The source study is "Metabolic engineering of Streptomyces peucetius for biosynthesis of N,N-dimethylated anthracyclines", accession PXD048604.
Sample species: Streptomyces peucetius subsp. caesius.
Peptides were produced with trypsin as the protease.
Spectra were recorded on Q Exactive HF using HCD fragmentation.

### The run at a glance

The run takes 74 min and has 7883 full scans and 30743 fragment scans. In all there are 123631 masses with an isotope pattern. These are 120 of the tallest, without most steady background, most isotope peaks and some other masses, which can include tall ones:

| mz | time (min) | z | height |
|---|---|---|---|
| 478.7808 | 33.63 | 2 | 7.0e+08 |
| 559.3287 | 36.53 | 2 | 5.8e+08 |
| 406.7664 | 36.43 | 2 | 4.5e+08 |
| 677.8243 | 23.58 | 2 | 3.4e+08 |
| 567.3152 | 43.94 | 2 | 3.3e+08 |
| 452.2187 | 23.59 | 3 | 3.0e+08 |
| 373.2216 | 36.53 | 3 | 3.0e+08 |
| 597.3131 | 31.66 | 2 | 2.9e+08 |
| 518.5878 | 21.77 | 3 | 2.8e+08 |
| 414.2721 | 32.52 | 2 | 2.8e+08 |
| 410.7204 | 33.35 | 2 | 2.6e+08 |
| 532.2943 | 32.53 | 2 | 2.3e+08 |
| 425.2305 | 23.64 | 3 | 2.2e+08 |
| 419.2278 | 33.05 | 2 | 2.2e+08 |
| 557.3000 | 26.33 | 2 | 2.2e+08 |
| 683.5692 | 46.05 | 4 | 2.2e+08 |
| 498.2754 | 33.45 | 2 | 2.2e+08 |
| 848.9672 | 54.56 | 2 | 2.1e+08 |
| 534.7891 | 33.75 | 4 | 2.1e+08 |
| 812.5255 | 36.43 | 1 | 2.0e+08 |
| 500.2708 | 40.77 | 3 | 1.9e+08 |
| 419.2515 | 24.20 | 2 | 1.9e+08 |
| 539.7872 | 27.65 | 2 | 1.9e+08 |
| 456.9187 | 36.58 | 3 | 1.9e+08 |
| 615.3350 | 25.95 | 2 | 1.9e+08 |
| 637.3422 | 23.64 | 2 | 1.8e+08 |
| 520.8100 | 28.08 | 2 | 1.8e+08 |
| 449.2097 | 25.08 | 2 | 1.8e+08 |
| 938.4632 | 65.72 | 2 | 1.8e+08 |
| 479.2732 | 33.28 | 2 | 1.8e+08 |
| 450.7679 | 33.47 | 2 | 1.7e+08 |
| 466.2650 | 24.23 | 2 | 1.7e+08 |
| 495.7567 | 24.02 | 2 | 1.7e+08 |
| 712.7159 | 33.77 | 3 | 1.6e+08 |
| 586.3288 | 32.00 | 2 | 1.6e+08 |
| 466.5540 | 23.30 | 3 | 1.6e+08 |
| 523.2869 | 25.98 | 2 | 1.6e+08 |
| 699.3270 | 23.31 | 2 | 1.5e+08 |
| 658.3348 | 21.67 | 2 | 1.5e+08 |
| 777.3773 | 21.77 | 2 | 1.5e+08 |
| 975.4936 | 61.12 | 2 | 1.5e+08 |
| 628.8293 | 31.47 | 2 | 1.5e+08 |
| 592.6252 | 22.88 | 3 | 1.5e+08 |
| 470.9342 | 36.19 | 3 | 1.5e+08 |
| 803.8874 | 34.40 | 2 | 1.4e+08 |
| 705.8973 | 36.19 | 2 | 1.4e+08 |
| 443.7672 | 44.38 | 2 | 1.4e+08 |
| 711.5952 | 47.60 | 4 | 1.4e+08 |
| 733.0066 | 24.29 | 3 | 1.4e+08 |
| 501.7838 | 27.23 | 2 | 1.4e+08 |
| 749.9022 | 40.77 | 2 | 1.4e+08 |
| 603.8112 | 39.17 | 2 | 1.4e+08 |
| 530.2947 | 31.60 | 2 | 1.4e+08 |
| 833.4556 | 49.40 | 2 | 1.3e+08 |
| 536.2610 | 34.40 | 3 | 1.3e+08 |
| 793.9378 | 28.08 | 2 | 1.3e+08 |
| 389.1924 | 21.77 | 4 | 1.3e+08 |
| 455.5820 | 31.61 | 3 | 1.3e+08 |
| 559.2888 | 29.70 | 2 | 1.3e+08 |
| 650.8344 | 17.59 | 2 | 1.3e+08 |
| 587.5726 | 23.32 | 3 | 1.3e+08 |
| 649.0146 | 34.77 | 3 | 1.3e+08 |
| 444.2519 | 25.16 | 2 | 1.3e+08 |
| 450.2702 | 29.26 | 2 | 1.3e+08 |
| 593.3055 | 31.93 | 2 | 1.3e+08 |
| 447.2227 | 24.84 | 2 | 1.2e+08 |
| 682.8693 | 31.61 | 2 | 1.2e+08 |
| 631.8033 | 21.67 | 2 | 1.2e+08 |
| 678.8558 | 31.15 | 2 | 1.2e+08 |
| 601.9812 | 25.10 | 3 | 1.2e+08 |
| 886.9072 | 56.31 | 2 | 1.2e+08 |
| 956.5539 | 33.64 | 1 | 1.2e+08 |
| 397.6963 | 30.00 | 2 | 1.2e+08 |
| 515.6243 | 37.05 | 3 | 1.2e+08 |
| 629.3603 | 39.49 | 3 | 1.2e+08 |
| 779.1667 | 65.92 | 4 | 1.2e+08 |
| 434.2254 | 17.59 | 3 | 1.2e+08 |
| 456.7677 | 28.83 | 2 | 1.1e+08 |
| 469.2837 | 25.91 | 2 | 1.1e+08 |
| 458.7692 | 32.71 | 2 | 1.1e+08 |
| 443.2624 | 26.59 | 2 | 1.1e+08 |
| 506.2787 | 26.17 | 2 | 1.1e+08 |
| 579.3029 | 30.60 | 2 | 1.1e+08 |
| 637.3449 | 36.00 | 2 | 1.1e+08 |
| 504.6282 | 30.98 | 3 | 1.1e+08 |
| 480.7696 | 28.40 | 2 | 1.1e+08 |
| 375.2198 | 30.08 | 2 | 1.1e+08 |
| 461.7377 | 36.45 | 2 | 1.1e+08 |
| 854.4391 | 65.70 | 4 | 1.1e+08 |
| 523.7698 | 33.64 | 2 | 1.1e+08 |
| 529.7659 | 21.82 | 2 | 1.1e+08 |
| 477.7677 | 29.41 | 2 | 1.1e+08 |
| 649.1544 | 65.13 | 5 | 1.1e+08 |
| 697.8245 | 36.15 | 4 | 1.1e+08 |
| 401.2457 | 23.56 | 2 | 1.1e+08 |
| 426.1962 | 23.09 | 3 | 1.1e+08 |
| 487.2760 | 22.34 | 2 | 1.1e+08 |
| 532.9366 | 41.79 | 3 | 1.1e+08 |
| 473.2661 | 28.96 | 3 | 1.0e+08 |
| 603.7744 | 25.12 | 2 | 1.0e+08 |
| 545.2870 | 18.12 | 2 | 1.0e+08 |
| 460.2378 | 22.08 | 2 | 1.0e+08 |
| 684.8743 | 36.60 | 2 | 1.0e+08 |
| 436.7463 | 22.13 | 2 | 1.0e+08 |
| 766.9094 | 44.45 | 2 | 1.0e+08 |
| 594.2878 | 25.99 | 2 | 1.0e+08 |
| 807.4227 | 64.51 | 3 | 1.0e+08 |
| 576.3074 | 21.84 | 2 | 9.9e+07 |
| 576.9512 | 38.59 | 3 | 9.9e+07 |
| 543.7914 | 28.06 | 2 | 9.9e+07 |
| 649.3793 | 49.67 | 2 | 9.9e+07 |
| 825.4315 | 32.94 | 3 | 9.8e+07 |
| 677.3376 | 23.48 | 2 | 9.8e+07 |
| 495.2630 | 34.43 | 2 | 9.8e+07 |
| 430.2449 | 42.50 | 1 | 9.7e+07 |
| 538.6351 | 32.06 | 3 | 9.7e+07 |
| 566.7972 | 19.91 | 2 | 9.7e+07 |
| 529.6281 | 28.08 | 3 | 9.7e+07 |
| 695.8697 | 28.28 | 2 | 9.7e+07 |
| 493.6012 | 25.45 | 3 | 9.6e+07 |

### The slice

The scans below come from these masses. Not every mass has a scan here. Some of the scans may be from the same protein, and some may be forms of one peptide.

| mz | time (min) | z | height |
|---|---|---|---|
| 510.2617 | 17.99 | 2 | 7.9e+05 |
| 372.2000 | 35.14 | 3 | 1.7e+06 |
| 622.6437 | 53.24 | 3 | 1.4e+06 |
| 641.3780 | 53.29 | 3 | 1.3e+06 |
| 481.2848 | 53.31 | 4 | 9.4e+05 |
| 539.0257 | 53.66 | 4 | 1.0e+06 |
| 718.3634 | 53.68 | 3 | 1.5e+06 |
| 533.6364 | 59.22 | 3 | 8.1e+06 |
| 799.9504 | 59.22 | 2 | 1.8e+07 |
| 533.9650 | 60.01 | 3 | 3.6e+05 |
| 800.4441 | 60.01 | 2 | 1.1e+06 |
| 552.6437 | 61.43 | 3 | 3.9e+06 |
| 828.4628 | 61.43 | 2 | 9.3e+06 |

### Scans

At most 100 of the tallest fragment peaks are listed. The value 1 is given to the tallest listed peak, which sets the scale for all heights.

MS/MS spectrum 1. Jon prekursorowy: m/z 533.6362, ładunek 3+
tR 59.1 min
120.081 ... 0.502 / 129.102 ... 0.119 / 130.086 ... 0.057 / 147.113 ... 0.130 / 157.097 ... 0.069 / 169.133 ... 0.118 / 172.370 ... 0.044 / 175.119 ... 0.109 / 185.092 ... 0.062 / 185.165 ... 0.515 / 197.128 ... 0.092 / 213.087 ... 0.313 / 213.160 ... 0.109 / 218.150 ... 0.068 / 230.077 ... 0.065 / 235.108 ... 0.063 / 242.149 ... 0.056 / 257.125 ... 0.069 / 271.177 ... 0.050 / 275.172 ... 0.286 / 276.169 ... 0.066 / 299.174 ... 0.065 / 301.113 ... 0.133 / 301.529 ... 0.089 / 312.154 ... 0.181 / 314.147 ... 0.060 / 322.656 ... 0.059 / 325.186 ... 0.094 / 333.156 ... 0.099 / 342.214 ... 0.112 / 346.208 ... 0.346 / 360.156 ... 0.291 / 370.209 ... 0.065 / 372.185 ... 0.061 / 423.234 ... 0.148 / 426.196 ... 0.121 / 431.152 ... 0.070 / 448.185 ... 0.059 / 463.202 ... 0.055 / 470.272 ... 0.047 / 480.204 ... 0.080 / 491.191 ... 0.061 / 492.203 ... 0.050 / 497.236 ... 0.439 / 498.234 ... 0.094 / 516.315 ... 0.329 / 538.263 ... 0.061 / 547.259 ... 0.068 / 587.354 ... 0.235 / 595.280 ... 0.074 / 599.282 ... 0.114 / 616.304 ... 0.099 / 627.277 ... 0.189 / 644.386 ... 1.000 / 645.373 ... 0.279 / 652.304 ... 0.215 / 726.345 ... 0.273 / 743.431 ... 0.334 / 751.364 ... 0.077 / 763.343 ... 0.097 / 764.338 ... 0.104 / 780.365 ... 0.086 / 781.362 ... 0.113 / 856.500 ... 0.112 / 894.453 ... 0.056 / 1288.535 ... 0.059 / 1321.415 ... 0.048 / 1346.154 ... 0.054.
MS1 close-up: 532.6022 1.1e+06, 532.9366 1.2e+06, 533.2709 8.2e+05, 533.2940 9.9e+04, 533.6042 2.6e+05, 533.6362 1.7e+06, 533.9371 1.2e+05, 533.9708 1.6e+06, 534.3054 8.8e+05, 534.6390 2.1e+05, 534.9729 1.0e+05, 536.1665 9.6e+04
Fragment annotation: y1 = 147.113, y2 = 218.150, y3 = 275.172, y4 = 346.208, y6 = 516.315, y7 = 587.354, y9 = 743.431, b2 = 197.128, b3 = 312.154, b4 = 426.196, b5 = 497.236, y1-H2O = 129.102, y1-NH3 = 130.086, b5-NH3 = 480.204, b6-NH3 = 627.277, b7-NH3 = 726.345, a2 = 169.133, internal VG = 157.097, internal DN = 230.077, internal AGL = 242.149, internal GAGL = 299.174, internal DNA = 301.113, internal NAF = 333.156, internal DNAF = 448.185, F immonium = 120.081
Candidate peptides: {"PVDNAFVIVGAGLAGAK": "99%"}
Likely interfering peptide: VIPDFMLQGGDFTR, 3+, precursor 532.60. Ions: y1 = 175.119, b2 = 213.160, y2 = 276.169, y3 = 423.234, y4 = 538.263, y5 = 595.280, y6 = 652.304, y7 = 780.365

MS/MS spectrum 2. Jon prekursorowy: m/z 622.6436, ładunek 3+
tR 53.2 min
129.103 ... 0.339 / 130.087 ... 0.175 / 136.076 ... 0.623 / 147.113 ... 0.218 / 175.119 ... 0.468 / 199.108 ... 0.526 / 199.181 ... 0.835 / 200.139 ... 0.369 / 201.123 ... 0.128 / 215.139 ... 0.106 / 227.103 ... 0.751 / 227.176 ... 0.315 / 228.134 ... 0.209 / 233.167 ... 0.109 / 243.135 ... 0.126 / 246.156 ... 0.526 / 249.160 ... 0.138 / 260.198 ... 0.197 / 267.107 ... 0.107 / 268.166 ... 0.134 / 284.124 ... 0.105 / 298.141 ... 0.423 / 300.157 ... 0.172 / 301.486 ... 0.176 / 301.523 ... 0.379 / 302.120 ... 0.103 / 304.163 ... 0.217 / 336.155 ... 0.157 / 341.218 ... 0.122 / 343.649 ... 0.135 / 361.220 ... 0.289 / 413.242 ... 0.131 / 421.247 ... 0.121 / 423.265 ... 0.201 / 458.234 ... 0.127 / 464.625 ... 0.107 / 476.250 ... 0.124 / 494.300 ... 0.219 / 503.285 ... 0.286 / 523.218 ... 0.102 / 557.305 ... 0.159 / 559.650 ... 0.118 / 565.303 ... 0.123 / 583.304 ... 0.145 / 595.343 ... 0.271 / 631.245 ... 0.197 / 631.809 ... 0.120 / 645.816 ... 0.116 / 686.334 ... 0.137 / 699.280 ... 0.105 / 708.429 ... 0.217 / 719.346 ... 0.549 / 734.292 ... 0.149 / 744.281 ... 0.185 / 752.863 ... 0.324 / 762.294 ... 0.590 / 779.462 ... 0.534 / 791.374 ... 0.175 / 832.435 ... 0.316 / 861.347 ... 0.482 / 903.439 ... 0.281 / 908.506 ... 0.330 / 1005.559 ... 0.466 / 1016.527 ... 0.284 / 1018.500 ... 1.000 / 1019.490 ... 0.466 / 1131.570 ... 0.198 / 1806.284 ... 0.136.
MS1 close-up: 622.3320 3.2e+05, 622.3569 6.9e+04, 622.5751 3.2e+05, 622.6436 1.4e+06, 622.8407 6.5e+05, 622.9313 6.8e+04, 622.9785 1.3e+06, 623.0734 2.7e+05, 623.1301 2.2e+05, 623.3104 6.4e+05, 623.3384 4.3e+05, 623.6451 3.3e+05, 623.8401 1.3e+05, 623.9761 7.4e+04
Fragment annotation: y1 = 147.113, y2 = 260.198, y3 = 423.265, y4 = 494.300, y5 = 595.343, y6 = 708.429, y7 = 779.462, y8 = 908.506, y9 = 1005.559, y9^2+ = 503.285, b6 = 631.245, b7 = 762.294, b8 = 861.347, y1-H2O = 129.103, y1-NH3 = 130.087, b7-H2O = 744.281, a7 = 734.292, internal PEA = 298.141, internal TAY = 336.155, internal PEALTA = 583.304, Y immonium = 136.076
Candidate peptides: {"YGEHSGMVPEALTAYIK": "99%"}

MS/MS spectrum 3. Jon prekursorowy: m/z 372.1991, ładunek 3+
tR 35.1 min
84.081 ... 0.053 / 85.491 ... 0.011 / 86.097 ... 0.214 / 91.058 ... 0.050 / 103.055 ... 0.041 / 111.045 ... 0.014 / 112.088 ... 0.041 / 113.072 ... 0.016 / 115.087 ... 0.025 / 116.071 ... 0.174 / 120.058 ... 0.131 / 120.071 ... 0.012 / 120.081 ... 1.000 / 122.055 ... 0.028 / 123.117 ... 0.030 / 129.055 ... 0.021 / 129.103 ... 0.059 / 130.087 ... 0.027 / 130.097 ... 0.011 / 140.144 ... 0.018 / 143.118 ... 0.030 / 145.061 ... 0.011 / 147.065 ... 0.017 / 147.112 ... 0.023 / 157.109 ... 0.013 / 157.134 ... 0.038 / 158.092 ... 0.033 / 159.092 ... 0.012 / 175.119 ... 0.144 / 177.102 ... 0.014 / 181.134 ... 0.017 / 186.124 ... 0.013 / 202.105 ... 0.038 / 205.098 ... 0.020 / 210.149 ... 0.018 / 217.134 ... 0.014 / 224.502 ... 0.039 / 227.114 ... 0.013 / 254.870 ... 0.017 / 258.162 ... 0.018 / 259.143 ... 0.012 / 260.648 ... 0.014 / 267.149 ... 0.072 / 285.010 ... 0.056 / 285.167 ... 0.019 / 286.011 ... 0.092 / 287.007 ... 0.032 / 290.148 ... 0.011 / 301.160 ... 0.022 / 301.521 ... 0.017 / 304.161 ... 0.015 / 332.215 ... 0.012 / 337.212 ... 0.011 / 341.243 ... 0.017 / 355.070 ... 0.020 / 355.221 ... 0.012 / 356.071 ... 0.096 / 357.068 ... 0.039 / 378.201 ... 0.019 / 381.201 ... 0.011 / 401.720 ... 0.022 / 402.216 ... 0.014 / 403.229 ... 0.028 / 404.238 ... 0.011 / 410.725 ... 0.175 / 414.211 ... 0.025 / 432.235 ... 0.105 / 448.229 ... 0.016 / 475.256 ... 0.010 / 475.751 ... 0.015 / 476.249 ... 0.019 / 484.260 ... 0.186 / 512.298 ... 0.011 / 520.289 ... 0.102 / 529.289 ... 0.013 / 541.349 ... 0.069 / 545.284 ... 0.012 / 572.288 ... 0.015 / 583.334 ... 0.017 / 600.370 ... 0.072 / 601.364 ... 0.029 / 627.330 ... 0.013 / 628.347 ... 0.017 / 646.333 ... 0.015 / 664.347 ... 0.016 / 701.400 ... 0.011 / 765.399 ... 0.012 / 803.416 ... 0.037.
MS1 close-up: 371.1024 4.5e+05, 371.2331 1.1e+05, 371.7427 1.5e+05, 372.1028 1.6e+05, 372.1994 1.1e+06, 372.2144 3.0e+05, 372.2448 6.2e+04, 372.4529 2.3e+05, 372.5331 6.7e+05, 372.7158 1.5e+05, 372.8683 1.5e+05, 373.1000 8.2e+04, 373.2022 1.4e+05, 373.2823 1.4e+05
Fragment annotation: y1 = 175.119, y4 = 520.289, y4^2+ = 260.648, y7^2+ = 410.725, y8^2+ = 484.260, y1-H2O = 157.109, y1-NH3 = 158.092, y2-NH3 = 259.143, y7-NH3 = 803.416, y7-H2O^2+ = 401.720, y7-NH3^2+ = 402.216, y8-H2O^2+ = 475.256, y8-NH3^2+ = 475.751, a2 = 267.149, internal GS = 145.061, internal FG-CO = 177.102, internal FG = 205.098, internal GSR = 301.160, internal FGSR = 448.229, R-NH3 immonium = 112.088, F immonium = 120.081
Candidate peptides: {"FFGSRPFTR": "98%"}

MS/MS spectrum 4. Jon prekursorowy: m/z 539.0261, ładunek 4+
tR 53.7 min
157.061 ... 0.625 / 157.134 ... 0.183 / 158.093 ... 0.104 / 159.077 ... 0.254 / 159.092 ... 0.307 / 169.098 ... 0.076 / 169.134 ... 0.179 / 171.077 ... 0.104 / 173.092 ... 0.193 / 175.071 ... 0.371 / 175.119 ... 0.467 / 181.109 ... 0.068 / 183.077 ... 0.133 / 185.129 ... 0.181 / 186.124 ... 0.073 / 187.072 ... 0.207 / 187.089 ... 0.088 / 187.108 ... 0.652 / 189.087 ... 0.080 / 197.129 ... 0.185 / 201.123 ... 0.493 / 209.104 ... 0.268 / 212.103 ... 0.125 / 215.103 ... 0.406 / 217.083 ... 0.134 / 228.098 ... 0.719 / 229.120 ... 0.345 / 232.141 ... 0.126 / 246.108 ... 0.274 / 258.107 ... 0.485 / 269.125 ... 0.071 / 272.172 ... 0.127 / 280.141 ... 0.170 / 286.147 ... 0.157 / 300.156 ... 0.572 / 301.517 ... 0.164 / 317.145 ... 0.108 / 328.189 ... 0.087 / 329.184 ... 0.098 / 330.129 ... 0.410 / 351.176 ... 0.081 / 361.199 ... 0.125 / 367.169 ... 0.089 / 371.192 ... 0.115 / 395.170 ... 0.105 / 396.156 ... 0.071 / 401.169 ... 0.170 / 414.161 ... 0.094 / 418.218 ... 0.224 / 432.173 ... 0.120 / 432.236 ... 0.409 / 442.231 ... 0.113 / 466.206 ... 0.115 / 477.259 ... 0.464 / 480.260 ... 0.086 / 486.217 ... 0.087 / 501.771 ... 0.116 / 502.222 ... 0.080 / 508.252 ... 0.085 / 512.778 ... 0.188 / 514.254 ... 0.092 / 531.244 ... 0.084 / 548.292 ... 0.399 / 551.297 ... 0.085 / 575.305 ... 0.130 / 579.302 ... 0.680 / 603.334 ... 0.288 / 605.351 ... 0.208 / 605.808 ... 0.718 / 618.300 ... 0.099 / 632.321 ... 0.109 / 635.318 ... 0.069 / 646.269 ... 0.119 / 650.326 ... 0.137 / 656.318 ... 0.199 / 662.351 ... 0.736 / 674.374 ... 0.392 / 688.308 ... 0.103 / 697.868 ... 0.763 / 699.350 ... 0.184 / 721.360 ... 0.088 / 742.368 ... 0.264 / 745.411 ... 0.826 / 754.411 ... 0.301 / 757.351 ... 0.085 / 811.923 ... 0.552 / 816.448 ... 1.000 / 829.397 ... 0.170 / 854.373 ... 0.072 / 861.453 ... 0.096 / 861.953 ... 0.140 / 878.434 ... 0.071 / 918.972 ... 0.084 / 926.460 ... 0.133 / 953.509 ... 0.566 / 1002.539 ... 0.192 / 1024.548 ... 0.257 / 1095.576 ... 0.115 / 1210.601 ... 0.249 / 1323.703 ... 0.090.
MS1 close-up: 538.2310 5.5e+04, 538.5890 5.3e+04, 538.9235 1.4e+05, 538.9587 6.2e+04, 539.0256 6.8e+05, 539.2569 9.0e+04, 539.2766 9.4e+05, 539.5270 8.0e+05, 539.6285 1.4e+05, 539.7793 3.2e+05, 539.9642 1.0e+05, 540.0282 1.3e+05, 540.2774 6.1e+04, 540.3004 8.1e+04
Fragment annotation: y1 = 175.119, y2 = 232.141, y3 = 418.218, y5 = 603.334, y6 = 674.374, y7 = 745.411, y8 = 816.448, y9 = 953.509, y9^2+ = 477.259, y10 = 1024.548, y10^2+ = 512.778, y11 = 1095.576, y11^2+ = 548.292, y12 = 1210.601, y12^2+ = 605.808, y13 = 1323.703, y13^2+ = 662.351, y14^2+ = 697.868, y15^2+ = 754.411, y16^2+ = 811.923, y17^2+ = 861.453, y18^2+ = 918.972, b2 = 175.071, b3 = 246.108, b4 = 317.145, b5 = 432.173, b6 = 531.244, b7 = 646.269, y1-NH3 = 158.093, b2-H2O = 157.061, b3-H2O = 228.098, b5-H2O = 414.161, internal LA-CO = 157.134, internal SA = 159.077, internal AH-CO = 181.109, internal LA = 185.129, internal GK = 186.124, internal AD = 187.072, internal DV-CO = 187.108, internal DL-CO = 201.123, internal AH = 209.104, internal DV = 215.103, internal DL = 229.120, internal AAD = 258.107, internal AAH = 280.141, internal DLA = 300.156, internal VDL = 328.189, internal DVD = 330.129, internal AAHA = 351.176, internal ALDA = 371.192, internal DAAH = 395.170, internal ADVD = 401.169, W immonium = 159.092, y17^2+ M+1 = 861.953
Candidate peptides: {"SSAADVDLALDAAHAAAGKWGR": "99%"}
Likely interfering peptide: TDERWPSYFAWR, 3+, precursor 538.59. Ions: b2 = 217.083, y2 = 361.199, y3 = 432.236, b4 = 502.222, y4 = 579.302, b5 = 688.308, y5 = 742.368, y6 = 829.397

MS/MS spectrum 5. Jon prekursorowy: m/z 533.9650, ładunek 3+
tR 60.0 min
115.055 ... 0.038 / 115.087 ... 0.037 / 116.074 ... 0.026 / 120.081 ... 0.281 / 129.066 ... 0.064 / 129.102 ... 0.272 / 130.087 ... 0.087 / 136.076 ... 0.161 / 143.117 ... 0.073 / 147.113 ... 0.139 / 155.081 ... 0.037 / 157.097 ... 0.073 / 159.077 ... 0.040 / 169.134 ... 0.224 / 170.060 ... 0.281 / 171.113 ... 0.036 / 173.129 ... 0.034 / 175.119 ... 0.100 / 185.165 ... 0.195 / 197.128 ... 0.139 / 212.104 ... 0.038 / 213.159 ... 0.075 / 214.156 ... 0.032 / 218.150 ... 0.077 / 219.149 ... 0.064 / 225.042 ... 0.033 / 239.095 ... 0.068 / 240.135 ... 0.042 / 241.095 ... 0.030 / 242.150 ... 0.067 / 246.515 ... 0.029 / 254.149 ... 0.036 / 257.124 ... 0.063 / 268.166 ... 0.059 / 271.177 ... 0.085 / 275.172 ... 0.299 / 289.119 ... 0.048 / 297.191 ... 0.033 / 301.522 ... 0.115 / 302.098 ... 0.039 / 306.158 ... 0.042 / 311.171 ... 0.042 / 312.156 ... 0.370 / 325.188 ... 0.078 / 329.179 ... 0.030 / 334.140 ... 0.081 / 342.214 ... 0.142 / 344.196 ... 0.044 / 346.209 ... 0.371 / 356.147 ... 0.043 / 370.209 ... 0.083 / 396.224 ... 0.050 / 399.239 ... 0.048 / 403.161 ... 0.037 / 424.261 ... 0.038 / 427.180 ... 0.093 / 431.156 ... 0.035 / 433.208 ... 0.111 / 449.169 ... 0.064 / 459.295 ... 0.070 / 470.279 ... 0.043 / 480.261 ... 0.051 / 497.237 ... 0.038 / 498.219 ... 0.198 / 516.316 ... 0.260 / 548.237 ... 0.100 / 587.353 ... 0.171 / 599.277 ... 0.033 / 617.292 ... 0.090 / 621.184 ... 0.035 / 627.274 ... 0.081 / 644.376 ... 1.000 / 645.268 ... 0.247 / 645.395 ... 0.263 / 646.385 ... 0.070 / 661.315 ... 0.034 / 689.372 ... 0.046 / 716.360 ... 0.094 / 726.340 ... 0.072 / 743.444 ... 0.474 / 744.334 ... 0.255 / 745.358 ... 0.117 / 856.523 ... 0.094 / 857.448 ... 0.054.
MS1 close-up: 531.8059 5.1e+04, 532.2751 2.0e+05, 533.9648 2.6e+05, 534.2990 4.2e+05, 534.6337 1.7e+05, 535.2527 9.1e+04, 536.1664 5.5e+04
Relative to scan 1, this peptide measures about 0.99 Da heavier. The peaks in common include scan 1's b3, y1, y2, y3, y4, y6, y7 and y9. Moved by the same mass: scan 1's b4 to 427.180, b5 to 498.219.
Fragment annotation: y1 = 147.113, y2 = 218.150, y3 = 275.172, y4 = 346.209, y5 = 459.295, y6 = 516.316, y7 = 587.353, y8 = 644.376, y9 = 743.444, y10 = 856.523, b2 = 197.128, b3 = 312.156, b4 = 427.180, b5 = 498.219, b8 = 857.448, y1-H2O = 129.102, y1-NH3 = 130.087, y4-NH3 = 329.179, b6-H2O = 627.274, b7-H2O = 726.340, a2 = 169.134, internal GA = 129.066, internal GL-CO = 143.117, internal VG = 157.097, internal GL = 171.113, internal VI-CO = 185.165, internal VI = 213.159, internal AGL = 242.150, internal DN[Deamidated]A = 302.098, internal N[Deamidated]AF = 334.140, internal N[Deamidated]AFV = 433.208, internal DN[Deamidated]AF = 449.169, F immonium = 120.081
Candidate peptides: {"PVDN[Deamidated]AFVIVGAGLAGAK": "98%"}

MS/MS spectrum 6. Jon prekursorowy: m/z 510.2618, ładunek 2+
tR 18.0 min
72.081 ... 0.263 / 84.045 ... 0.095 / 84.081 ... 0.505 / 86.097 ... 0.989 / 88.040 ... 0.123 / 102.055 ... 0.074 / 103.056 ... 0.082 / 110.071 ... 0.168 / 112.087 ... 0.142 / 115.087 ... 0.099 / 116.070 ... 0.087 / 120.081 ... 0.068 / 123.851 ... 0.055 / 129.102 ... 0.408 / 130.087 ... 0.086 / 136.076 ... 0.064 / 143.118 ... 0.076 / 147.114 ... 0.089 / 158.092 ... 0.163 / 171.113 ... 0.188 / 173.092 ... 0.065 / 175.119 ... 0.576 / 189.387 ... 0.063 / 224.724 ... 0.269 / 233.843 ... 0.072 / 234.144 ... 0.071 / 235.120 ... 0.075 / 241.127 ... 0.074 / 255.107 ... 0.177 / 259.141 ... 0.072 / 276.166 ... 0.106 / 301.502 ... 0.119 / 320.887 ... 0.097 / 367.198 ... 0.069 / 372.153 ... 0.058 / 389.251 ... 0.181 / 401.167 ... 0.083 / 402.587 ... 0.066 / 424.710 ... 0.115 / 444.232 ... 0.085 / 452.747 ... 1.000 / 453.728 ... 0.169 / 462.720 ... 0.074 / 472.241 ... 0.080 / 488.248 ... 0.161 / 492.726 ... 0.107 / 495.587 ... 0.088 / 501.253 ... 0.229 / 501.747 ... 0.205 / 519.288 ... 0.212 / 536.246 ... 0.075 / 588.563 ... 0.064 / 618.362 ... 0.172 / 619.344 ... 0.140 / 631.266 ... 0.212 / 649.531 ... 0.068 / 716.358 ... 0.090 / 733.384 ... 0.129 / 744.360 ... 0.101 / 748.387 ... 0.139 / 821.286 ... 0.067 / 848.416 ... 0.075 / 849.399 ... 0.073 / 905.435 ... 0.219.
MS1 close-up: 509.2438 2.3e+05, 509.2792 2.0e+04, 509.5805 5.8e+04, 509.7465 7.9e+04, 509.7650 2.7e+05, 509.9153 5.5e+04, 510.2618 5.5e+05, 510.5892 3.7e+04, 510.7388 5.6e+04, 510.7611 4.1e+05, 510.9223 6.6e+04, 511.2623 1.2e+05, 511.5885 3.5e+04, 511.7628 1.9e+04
Fragment annotation: y1 = 175.119, y2 = 276.166, y3 = 389.251, y5 = 619.344, y6 = 748.387, y7^2+ = 452.747, b5 = 631.266, b6 = 744.360, y1-NH3 = 158.092, y2-NH3 = 259.141, y7-NH3^2+ = 444.232, b2-NH3 = 255.107, a1 = 88.040, a6 = 716.358, parent-H2O^2+ = 501.253, parent-NH3^2+ = 501.747, E-H2O immonium = 84.045, L/I immonium = 86.097, E immonium = 102.055, R-NH3 immonium = 112.087
Candidate peptides: {"DRETELTR": "99%"}

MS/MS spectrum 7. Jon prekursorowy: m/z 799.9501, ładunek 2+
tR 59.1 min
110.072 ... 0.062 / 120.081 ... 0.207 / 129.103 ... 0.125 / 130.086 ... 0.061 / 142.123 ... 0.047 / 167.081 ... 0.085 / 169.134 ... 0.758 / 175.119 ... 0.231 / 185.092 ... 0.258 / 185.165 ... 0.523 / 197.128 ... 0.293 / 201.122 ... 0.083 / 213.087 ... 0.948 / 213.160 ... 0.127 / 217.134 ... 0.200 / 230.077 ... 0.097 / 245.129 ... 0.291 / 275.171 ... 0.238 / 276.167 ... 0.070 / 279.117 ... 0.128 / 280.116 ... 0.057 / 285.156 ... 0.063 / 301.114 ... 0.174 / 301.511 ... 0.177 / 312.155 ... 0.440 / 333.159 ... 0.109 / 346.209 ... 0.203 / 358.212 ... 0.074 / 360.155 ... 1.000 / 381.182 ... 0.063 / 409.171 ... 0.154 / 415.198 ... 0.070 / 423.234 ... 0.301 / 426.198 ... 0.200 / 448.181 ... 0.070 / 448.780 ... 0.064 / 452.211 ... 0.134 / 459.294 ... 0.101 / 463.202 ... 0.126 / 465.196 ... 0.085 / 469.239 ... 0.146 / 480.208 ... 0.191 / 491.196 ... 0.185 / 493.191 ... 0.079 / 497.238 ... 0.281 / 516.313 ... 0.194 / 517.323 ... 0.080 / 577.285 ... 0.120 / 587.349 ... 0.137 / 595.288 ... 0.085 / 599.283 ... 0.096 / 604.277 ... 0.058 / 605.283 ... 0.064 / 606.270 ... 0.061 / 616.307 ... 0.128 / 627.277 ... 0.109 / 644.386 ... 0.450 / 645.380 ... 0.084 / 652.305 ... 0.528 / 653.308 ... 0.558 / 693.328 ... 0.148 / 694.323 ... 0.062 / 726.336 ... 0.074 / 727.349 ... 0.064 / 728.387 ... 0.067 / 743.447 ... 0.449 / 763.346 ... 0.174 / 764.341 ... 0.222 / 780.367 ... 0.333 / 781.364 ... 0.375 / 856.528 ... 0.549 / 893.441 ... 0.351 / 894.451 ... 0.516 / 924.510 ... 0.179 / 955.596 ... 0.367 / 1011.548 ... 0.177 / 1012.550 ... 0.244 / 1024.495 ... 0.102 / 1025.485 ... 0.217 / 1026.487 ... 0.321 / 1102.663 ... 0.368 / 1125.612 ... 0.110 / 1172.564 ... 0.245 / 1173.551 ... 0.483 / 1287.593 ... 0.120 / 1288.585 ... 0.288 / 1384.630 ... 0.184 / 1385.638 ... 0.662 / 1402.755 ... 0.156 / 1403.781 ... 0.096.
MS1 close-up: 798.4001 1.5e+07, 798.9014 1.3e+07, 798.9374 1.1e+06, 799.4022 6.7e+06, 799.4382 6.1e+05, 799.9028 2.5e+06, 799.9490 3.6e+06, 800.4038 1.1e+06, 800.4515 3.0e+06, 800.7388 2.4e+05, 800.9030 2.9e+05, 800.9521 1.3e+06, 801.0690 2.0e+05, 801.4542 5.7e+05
Same neutral mass as scan 1, at another charge and at about the same time. Recurring here: scan 1's b3, b4, b5, y3, y4, y6, y7 and y9.
Fragment annotation: y3 = 275.171, y4 = 346.209, y5 = 459.294, y6 = 516.313, y7 = 587.349, y9 = 743.447, y10 = 856.528, y11 = 955.596, y12 = 1102.663, y15 = 1402.755, b2 = 197.128, b3 = 312.155, b4 = 426.198, b5 = 497.238, b10 = 1012.550, y1-H2O = 129.103, y1-NH3 = 130.086, y2-NH3 = 201.122, b4-NH3 = 409.171, b5-NH3 = 480.208, b6-NH3 = 627.277, b7-NH3 = 726.336, a2 = 169.134, a5 = 469.239, internal VGAG = 285.156, internal DNA = 301.114, internal NAF = 333.159, internal DNAF = 448.181, F immonium = 120.081
Candidate peptides: {"PVDNAFVIVGAGLAGAK": "99%"}
Likely interfering peptide: VIPDFMLQGGDFTR, 2+, precursor 798.40. Ions: y1 = 175.119, b2 = 213.160, y2 = 276.167, y3 = 423.234, y5 = 595.288, y6 = 652.305, y7 = 780.367, y9 = 1024.495

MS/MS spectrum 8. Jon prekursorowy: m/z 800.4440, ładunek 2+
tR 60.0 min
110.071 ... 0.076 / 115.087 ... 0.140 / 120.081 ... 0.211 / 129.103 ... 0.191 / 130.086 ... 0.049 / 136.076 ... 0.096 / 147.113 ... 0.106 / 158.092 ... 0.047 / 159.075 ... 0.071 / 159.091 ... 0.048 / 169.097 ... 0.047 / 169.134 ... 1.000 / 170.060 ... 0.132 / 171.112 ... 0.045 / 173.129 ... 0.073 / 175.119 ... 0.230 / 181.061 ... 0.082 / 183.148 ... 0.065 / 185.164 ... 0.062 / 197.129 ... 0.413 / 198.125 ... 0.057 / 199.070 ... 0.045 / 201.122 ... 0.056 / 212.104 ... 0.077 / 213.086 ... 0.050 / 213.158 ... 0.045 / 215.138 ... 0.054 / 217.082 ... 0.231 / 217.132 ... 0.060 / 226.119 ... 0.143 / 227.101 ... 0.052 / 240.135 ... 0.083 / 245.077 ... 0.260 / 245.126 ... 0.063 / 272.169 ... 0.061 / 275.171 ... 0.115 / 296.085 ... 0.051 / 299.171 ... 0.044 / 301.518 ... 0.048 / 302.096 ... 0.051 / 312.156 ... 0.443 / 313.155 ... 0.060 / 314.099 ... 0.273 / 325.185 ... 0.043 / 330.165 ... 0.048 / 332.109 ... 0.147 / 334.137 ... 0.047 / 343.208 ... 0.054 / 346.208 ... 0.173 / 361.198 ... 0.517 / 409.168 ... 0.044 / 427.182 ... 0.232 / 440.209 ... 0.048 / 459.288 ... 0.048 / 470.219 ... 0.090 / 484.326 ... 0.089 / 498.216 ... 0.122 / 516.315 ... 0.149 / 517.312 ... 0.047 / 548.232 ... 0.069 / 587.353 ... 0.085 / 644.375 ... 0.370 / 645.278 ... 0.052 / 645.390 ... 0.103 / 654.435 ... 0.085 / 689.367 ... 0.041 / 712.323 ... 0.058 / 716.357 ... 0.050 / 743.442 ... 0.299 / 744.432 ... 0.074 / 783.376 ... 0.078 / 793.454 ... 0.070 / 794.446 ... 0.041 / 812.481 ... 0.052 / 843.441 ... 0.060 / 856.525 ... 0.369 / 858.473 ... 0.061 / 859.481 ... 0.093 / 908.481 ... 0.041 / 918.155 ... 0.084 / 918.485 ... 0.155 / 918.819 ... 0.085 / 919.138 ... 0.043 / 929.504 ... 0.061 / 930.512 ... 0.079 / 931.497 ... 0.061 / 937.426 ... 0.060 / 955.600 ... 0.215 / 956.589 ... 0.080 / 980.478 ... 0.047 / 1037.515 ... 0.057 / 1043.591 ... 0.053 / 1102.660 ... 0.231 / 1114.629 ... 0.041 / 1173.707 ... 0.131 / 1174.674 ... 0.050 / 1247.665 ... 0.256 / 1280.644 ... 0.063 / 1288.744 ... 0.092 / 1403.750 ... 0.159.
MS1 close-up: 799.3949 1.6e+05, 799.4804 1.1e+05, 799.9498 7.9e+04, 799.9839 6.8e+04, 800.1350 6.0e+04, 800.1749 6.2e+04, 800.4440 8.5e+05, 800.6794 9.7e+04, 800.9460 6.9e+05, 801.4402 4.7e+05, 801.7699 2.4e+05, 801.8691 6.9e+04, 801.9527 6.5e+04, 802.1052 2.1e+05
The same neutral mass as scan 5, in a different charge state and at about the same time. Recurring here: that scan's y3, y4, y5, y6, y7, y8, y9 and y10.
Fragment annotation: y1 = 147.113, y3 = 275.171, y4 = 346.208, y5 = 459.288, y6 = 516.315, y7 = 587.353, y8 = 644.375, y9 = 743.442, y10 = 856.525, y11 = 955.600, y12 = 1102.660, y13 = 1173.707, y14 = 1288.744, y15 = 1403.750, b2 = 197.129, b3 = 312.156, b4 = 427.182, b5 = 498.216, y1-H2O = 129.103, y1-NH3 = 130.086, y2-NH3 = 201.122, b4-H2O = 409.168, a2 = 169.134, internal GL = 171.112, internal VI-CO = 185.164, internal VI = 213.158, internal GAGL = 299.171, internal DN[Deamidated]A = 302.096, F immonium = 120.081
Candidate peptides: {"PVDN[Deamidated]AFVIVGAGLAGAK": "99%"}

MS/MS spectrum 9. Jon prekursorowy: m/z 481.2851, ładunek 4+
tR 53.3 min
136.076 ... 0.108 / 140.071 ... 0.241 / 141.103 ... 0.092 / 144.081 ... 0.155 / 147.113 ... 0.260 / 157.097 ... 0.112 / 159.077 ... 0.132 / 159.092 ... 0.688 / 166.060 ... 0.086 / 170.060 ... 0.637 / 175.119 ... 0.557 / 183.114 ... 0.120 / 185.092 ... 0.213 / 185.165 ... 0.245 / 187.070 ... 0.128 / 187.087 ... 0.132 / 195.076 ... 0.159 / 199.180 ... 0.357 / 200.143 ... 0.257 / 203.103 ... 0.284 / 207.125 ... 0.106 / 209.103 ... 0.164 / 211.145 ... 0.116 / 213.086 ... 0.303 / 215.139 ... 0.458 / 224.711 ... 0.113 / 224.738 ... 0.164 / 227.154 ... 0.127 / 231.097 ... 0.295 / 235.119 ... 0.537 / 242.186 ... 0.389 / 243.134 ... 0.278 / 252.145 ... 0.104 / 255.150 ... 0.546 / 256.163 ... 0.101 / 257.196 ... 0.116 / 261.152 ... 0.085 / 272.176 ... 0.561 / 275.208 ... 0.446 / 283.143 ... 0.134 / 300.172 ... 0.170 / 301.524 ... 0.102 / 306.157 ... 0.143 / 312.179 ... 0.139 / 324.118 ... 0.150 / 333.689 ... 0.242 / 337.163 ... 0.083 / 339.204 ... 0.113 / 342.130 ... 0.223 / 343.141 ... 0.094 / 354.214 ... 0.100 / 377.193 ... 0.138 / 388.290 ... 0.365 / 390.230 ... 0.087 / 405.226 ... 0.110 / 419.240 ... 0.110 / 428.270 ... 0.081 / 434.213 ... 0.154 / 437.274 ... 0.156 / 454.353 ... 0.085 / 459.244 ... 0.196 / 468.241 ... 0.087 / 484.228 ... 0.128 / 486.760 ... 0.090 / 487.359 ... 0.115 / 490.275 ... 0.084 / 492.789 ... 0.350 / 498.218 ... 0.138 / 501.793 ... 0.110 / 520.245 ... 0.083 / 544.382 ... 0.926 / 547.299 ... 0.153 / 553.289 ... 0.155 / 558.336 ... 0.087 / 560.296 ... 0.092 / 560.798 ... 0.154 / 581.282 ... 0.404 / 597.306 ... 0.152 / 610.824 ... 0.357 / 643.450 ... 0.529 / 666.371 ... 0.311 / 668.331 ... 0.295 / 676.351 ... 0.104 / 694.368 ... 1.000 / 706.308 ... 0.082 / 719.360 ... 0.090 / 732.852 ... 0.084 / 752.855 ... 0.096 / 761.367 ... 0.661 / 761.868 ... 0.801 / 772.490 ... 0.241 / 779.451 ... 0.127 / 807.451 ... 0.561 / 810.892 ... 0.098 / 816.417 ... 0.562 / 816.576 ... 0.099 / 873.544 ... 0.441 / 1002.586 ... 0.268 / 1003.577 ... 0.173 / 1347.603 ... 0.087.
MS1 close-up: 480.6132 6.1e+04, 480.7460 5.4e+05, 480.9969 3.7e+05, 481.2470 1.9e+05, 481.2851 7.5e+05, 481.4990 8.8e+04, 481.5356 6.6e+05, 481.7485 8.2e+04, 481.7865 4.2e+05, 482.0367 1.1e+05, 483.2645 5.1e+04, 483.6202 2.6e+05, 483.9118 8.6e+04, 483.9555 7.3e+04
Fragment annotation: y1 = 147.113, y2 = 275.208, y3 = 388.290, y4 = 487.359, y5 = 544.382, y6 = 643.450, y7 = 772.490, y8 = 873.544, y8^2+ = 437.274, y9 = 1002.586, y9^2+ = 501.793, y10^2+ = 558.336, b2 = 211.145, b4 = 419.240, b5 = 490.275, b6 = 547.299, b7 = 694.368, b8 = 807.451, y2-H2O = 257.196, y8-H2O^2+ = 428.270, y9-H2O^2+ = 492.789, y15-NH3^2+ = 779.451, b7-H2O = 676.351, a7 = 666.371, internal VGV = 256.163, internal PHA = 306.157, internal HAAG = 337.163, internal PHAA = 377.193, internal PHAAG = 434.213, internal PHAAGF = 581.282
Candidate peptides: {"LPHAAGFLIETEVGVLKK": "99%"}

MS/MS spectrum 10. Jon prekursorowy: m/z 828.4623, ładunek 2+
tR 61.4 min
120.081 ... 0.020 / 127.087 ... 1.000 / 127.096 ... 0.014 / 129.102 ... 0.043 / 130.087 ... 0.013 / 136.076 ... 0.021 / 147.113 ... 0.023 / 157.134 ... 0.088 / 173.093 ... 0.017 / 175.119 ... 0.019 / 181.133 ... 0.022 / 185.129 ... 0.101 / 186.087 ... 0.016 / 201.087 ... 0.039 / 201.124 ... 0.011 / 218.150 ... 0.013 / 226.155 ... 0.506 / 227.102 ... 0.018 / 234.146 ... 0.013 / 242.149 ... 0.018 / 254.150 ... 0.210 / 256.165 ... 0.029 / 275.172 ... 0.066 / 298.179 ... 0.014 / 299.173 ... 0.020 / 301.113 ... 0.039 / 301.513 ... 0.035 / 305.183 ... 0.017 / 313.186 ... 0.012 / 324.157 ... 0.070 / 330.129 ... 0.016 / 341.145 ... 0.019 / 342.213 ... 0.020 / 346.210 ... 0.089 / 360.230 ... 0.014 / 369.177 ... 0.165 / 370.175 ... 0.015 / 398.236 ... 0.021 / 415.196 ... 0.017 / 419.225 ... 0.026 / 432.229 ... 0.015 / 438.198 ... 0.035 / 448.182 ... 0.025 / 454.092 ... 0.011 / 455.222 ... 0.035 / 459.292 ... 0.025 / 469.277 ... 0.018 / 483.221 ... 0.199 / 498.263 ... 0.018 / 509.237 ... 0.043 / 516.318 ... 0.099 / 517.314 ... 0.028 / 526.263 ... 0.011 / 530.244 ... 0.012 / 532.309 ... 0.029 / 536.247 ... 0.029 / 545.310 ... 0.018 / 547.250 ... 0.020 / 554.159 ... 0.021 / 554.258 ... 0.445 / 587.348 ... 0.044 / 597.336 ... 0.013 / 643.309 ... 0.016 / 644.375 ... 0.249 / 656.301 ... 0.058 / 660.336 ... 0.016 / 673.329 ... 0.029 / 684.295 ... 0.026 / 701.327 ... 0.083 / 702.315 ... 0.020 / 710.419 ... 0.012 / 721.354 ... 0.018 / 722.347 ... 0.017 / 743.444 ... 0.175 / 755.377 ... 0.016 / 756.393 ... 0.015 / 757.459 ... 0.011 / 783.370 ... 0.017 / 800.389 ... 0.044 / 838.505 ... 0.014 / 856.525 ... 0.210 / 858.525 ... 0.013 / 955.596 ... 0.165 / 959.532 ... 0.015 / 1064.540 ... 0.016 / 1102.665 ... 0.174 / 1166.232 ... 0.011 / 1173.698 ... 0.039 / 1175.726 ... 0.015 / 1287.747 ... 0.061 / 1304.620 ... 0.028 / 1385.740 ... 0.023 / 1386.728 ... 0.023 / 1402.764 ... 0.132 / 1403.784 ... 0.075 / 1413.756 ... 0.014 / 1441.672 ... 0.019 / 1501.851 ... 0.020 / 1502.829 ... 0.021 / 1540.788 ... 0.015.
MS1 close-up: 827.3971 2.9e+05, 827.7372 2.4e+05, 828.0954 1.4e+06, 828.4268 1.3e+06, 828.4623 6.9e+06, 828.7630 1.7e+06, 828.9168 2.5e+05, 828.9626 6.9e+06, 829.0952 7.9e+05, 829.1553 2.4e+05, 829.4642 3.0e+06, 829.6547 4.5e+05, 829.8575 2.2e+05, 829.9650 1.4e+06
Compared with scan 1, the neutral mass is about 57.02 Da heavier. Recurring here: scan 1's y1, y2, y3, y4, y6, y7 and y9. Shifted by that mass: that scan's b2 to 254.150, b3 to 369.177, b4 to 483.221, b5 to 554.258.
Fragment annotation: y1 = 147.113, y2 = 218.150, y3 = 275.172, y4 = 346.210, y5 = 459.292, y6 = 516.318, y7 = 587.348, y8 = 644.375, y9 = 743.444, y10 = 856.525, y11 = 955.596, y12 = 1102.665, y13 = 1173.698, y14 = 1287.747, y15 = 1402.764, y16 = 1501.851, b2 = 254.150, b3 = 369.177, b4 = 483.221, b5 = 554.258, b6 = 701.327, b7 = 800.389, y1-H2O = 129.102, y1-NH3 = 130.087, y2-NH3 = 201.124, y15-NH3 = 1385.740, b5-H2O = 536.247, b6-NH3 = 684.295, b7-NH3 = 783.370, a1 = 127.087, a2 = 226.155, a4 = 455.222, a5 = 526.263, a6 = 673.329, internal LA-CO = 157.134, internal LA = 185.129, internal NA = 186.087, internal AGL = 242.149, internal GAGL = 299.173, internal DNA = 301.113, internal AGLA = 313.186, internal FVI = 360.230, internal DNAF = 448.182, F immonium = 120.081
Candidate peptides: {"[Carbamidomethyl]-PVDNAFVIVGAGLAGAK": "85%"}

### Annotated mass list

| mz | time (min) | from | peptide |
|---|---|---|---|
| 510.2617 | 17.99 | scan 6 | DRETELTR |
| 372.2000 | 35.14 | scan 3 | FFGSRPFTR |
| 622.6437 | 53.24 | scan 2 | YGEHSGMVPEALTAYIK |
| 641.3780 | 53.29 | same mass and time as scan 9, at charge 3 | LPHAAGFLIETEVGVLKK |
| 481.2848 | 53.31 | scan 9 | LPHAAGFLIETEVGVLKK |
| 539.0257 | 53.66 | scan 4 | SSAADVDLALDAAHAAAGKWGR |
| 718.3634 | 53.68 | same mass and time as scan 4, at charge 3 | SSAADVDLALDAAHAAAGKWGR |
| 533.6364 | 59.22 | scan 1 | PVDNAFVIVGAGLAGAK |
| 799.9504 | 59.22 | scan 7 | PVDNAFVIVGAGLAGAK |
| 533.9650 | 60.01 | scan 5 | PVDN[Deamidated]AFVIVGAGLAGAK |
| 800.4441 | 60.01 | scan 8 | PVDN[Deamidated]AFVIVGAGLAGAK |
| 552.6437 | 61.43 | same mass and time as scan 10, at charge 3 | [Carbamidomethyl]-PVDNAFVIVGAGLAGAK |
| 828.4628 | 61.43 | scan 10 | [Carbamidomethyl]-PVDNAFVIVGAGLAGAK |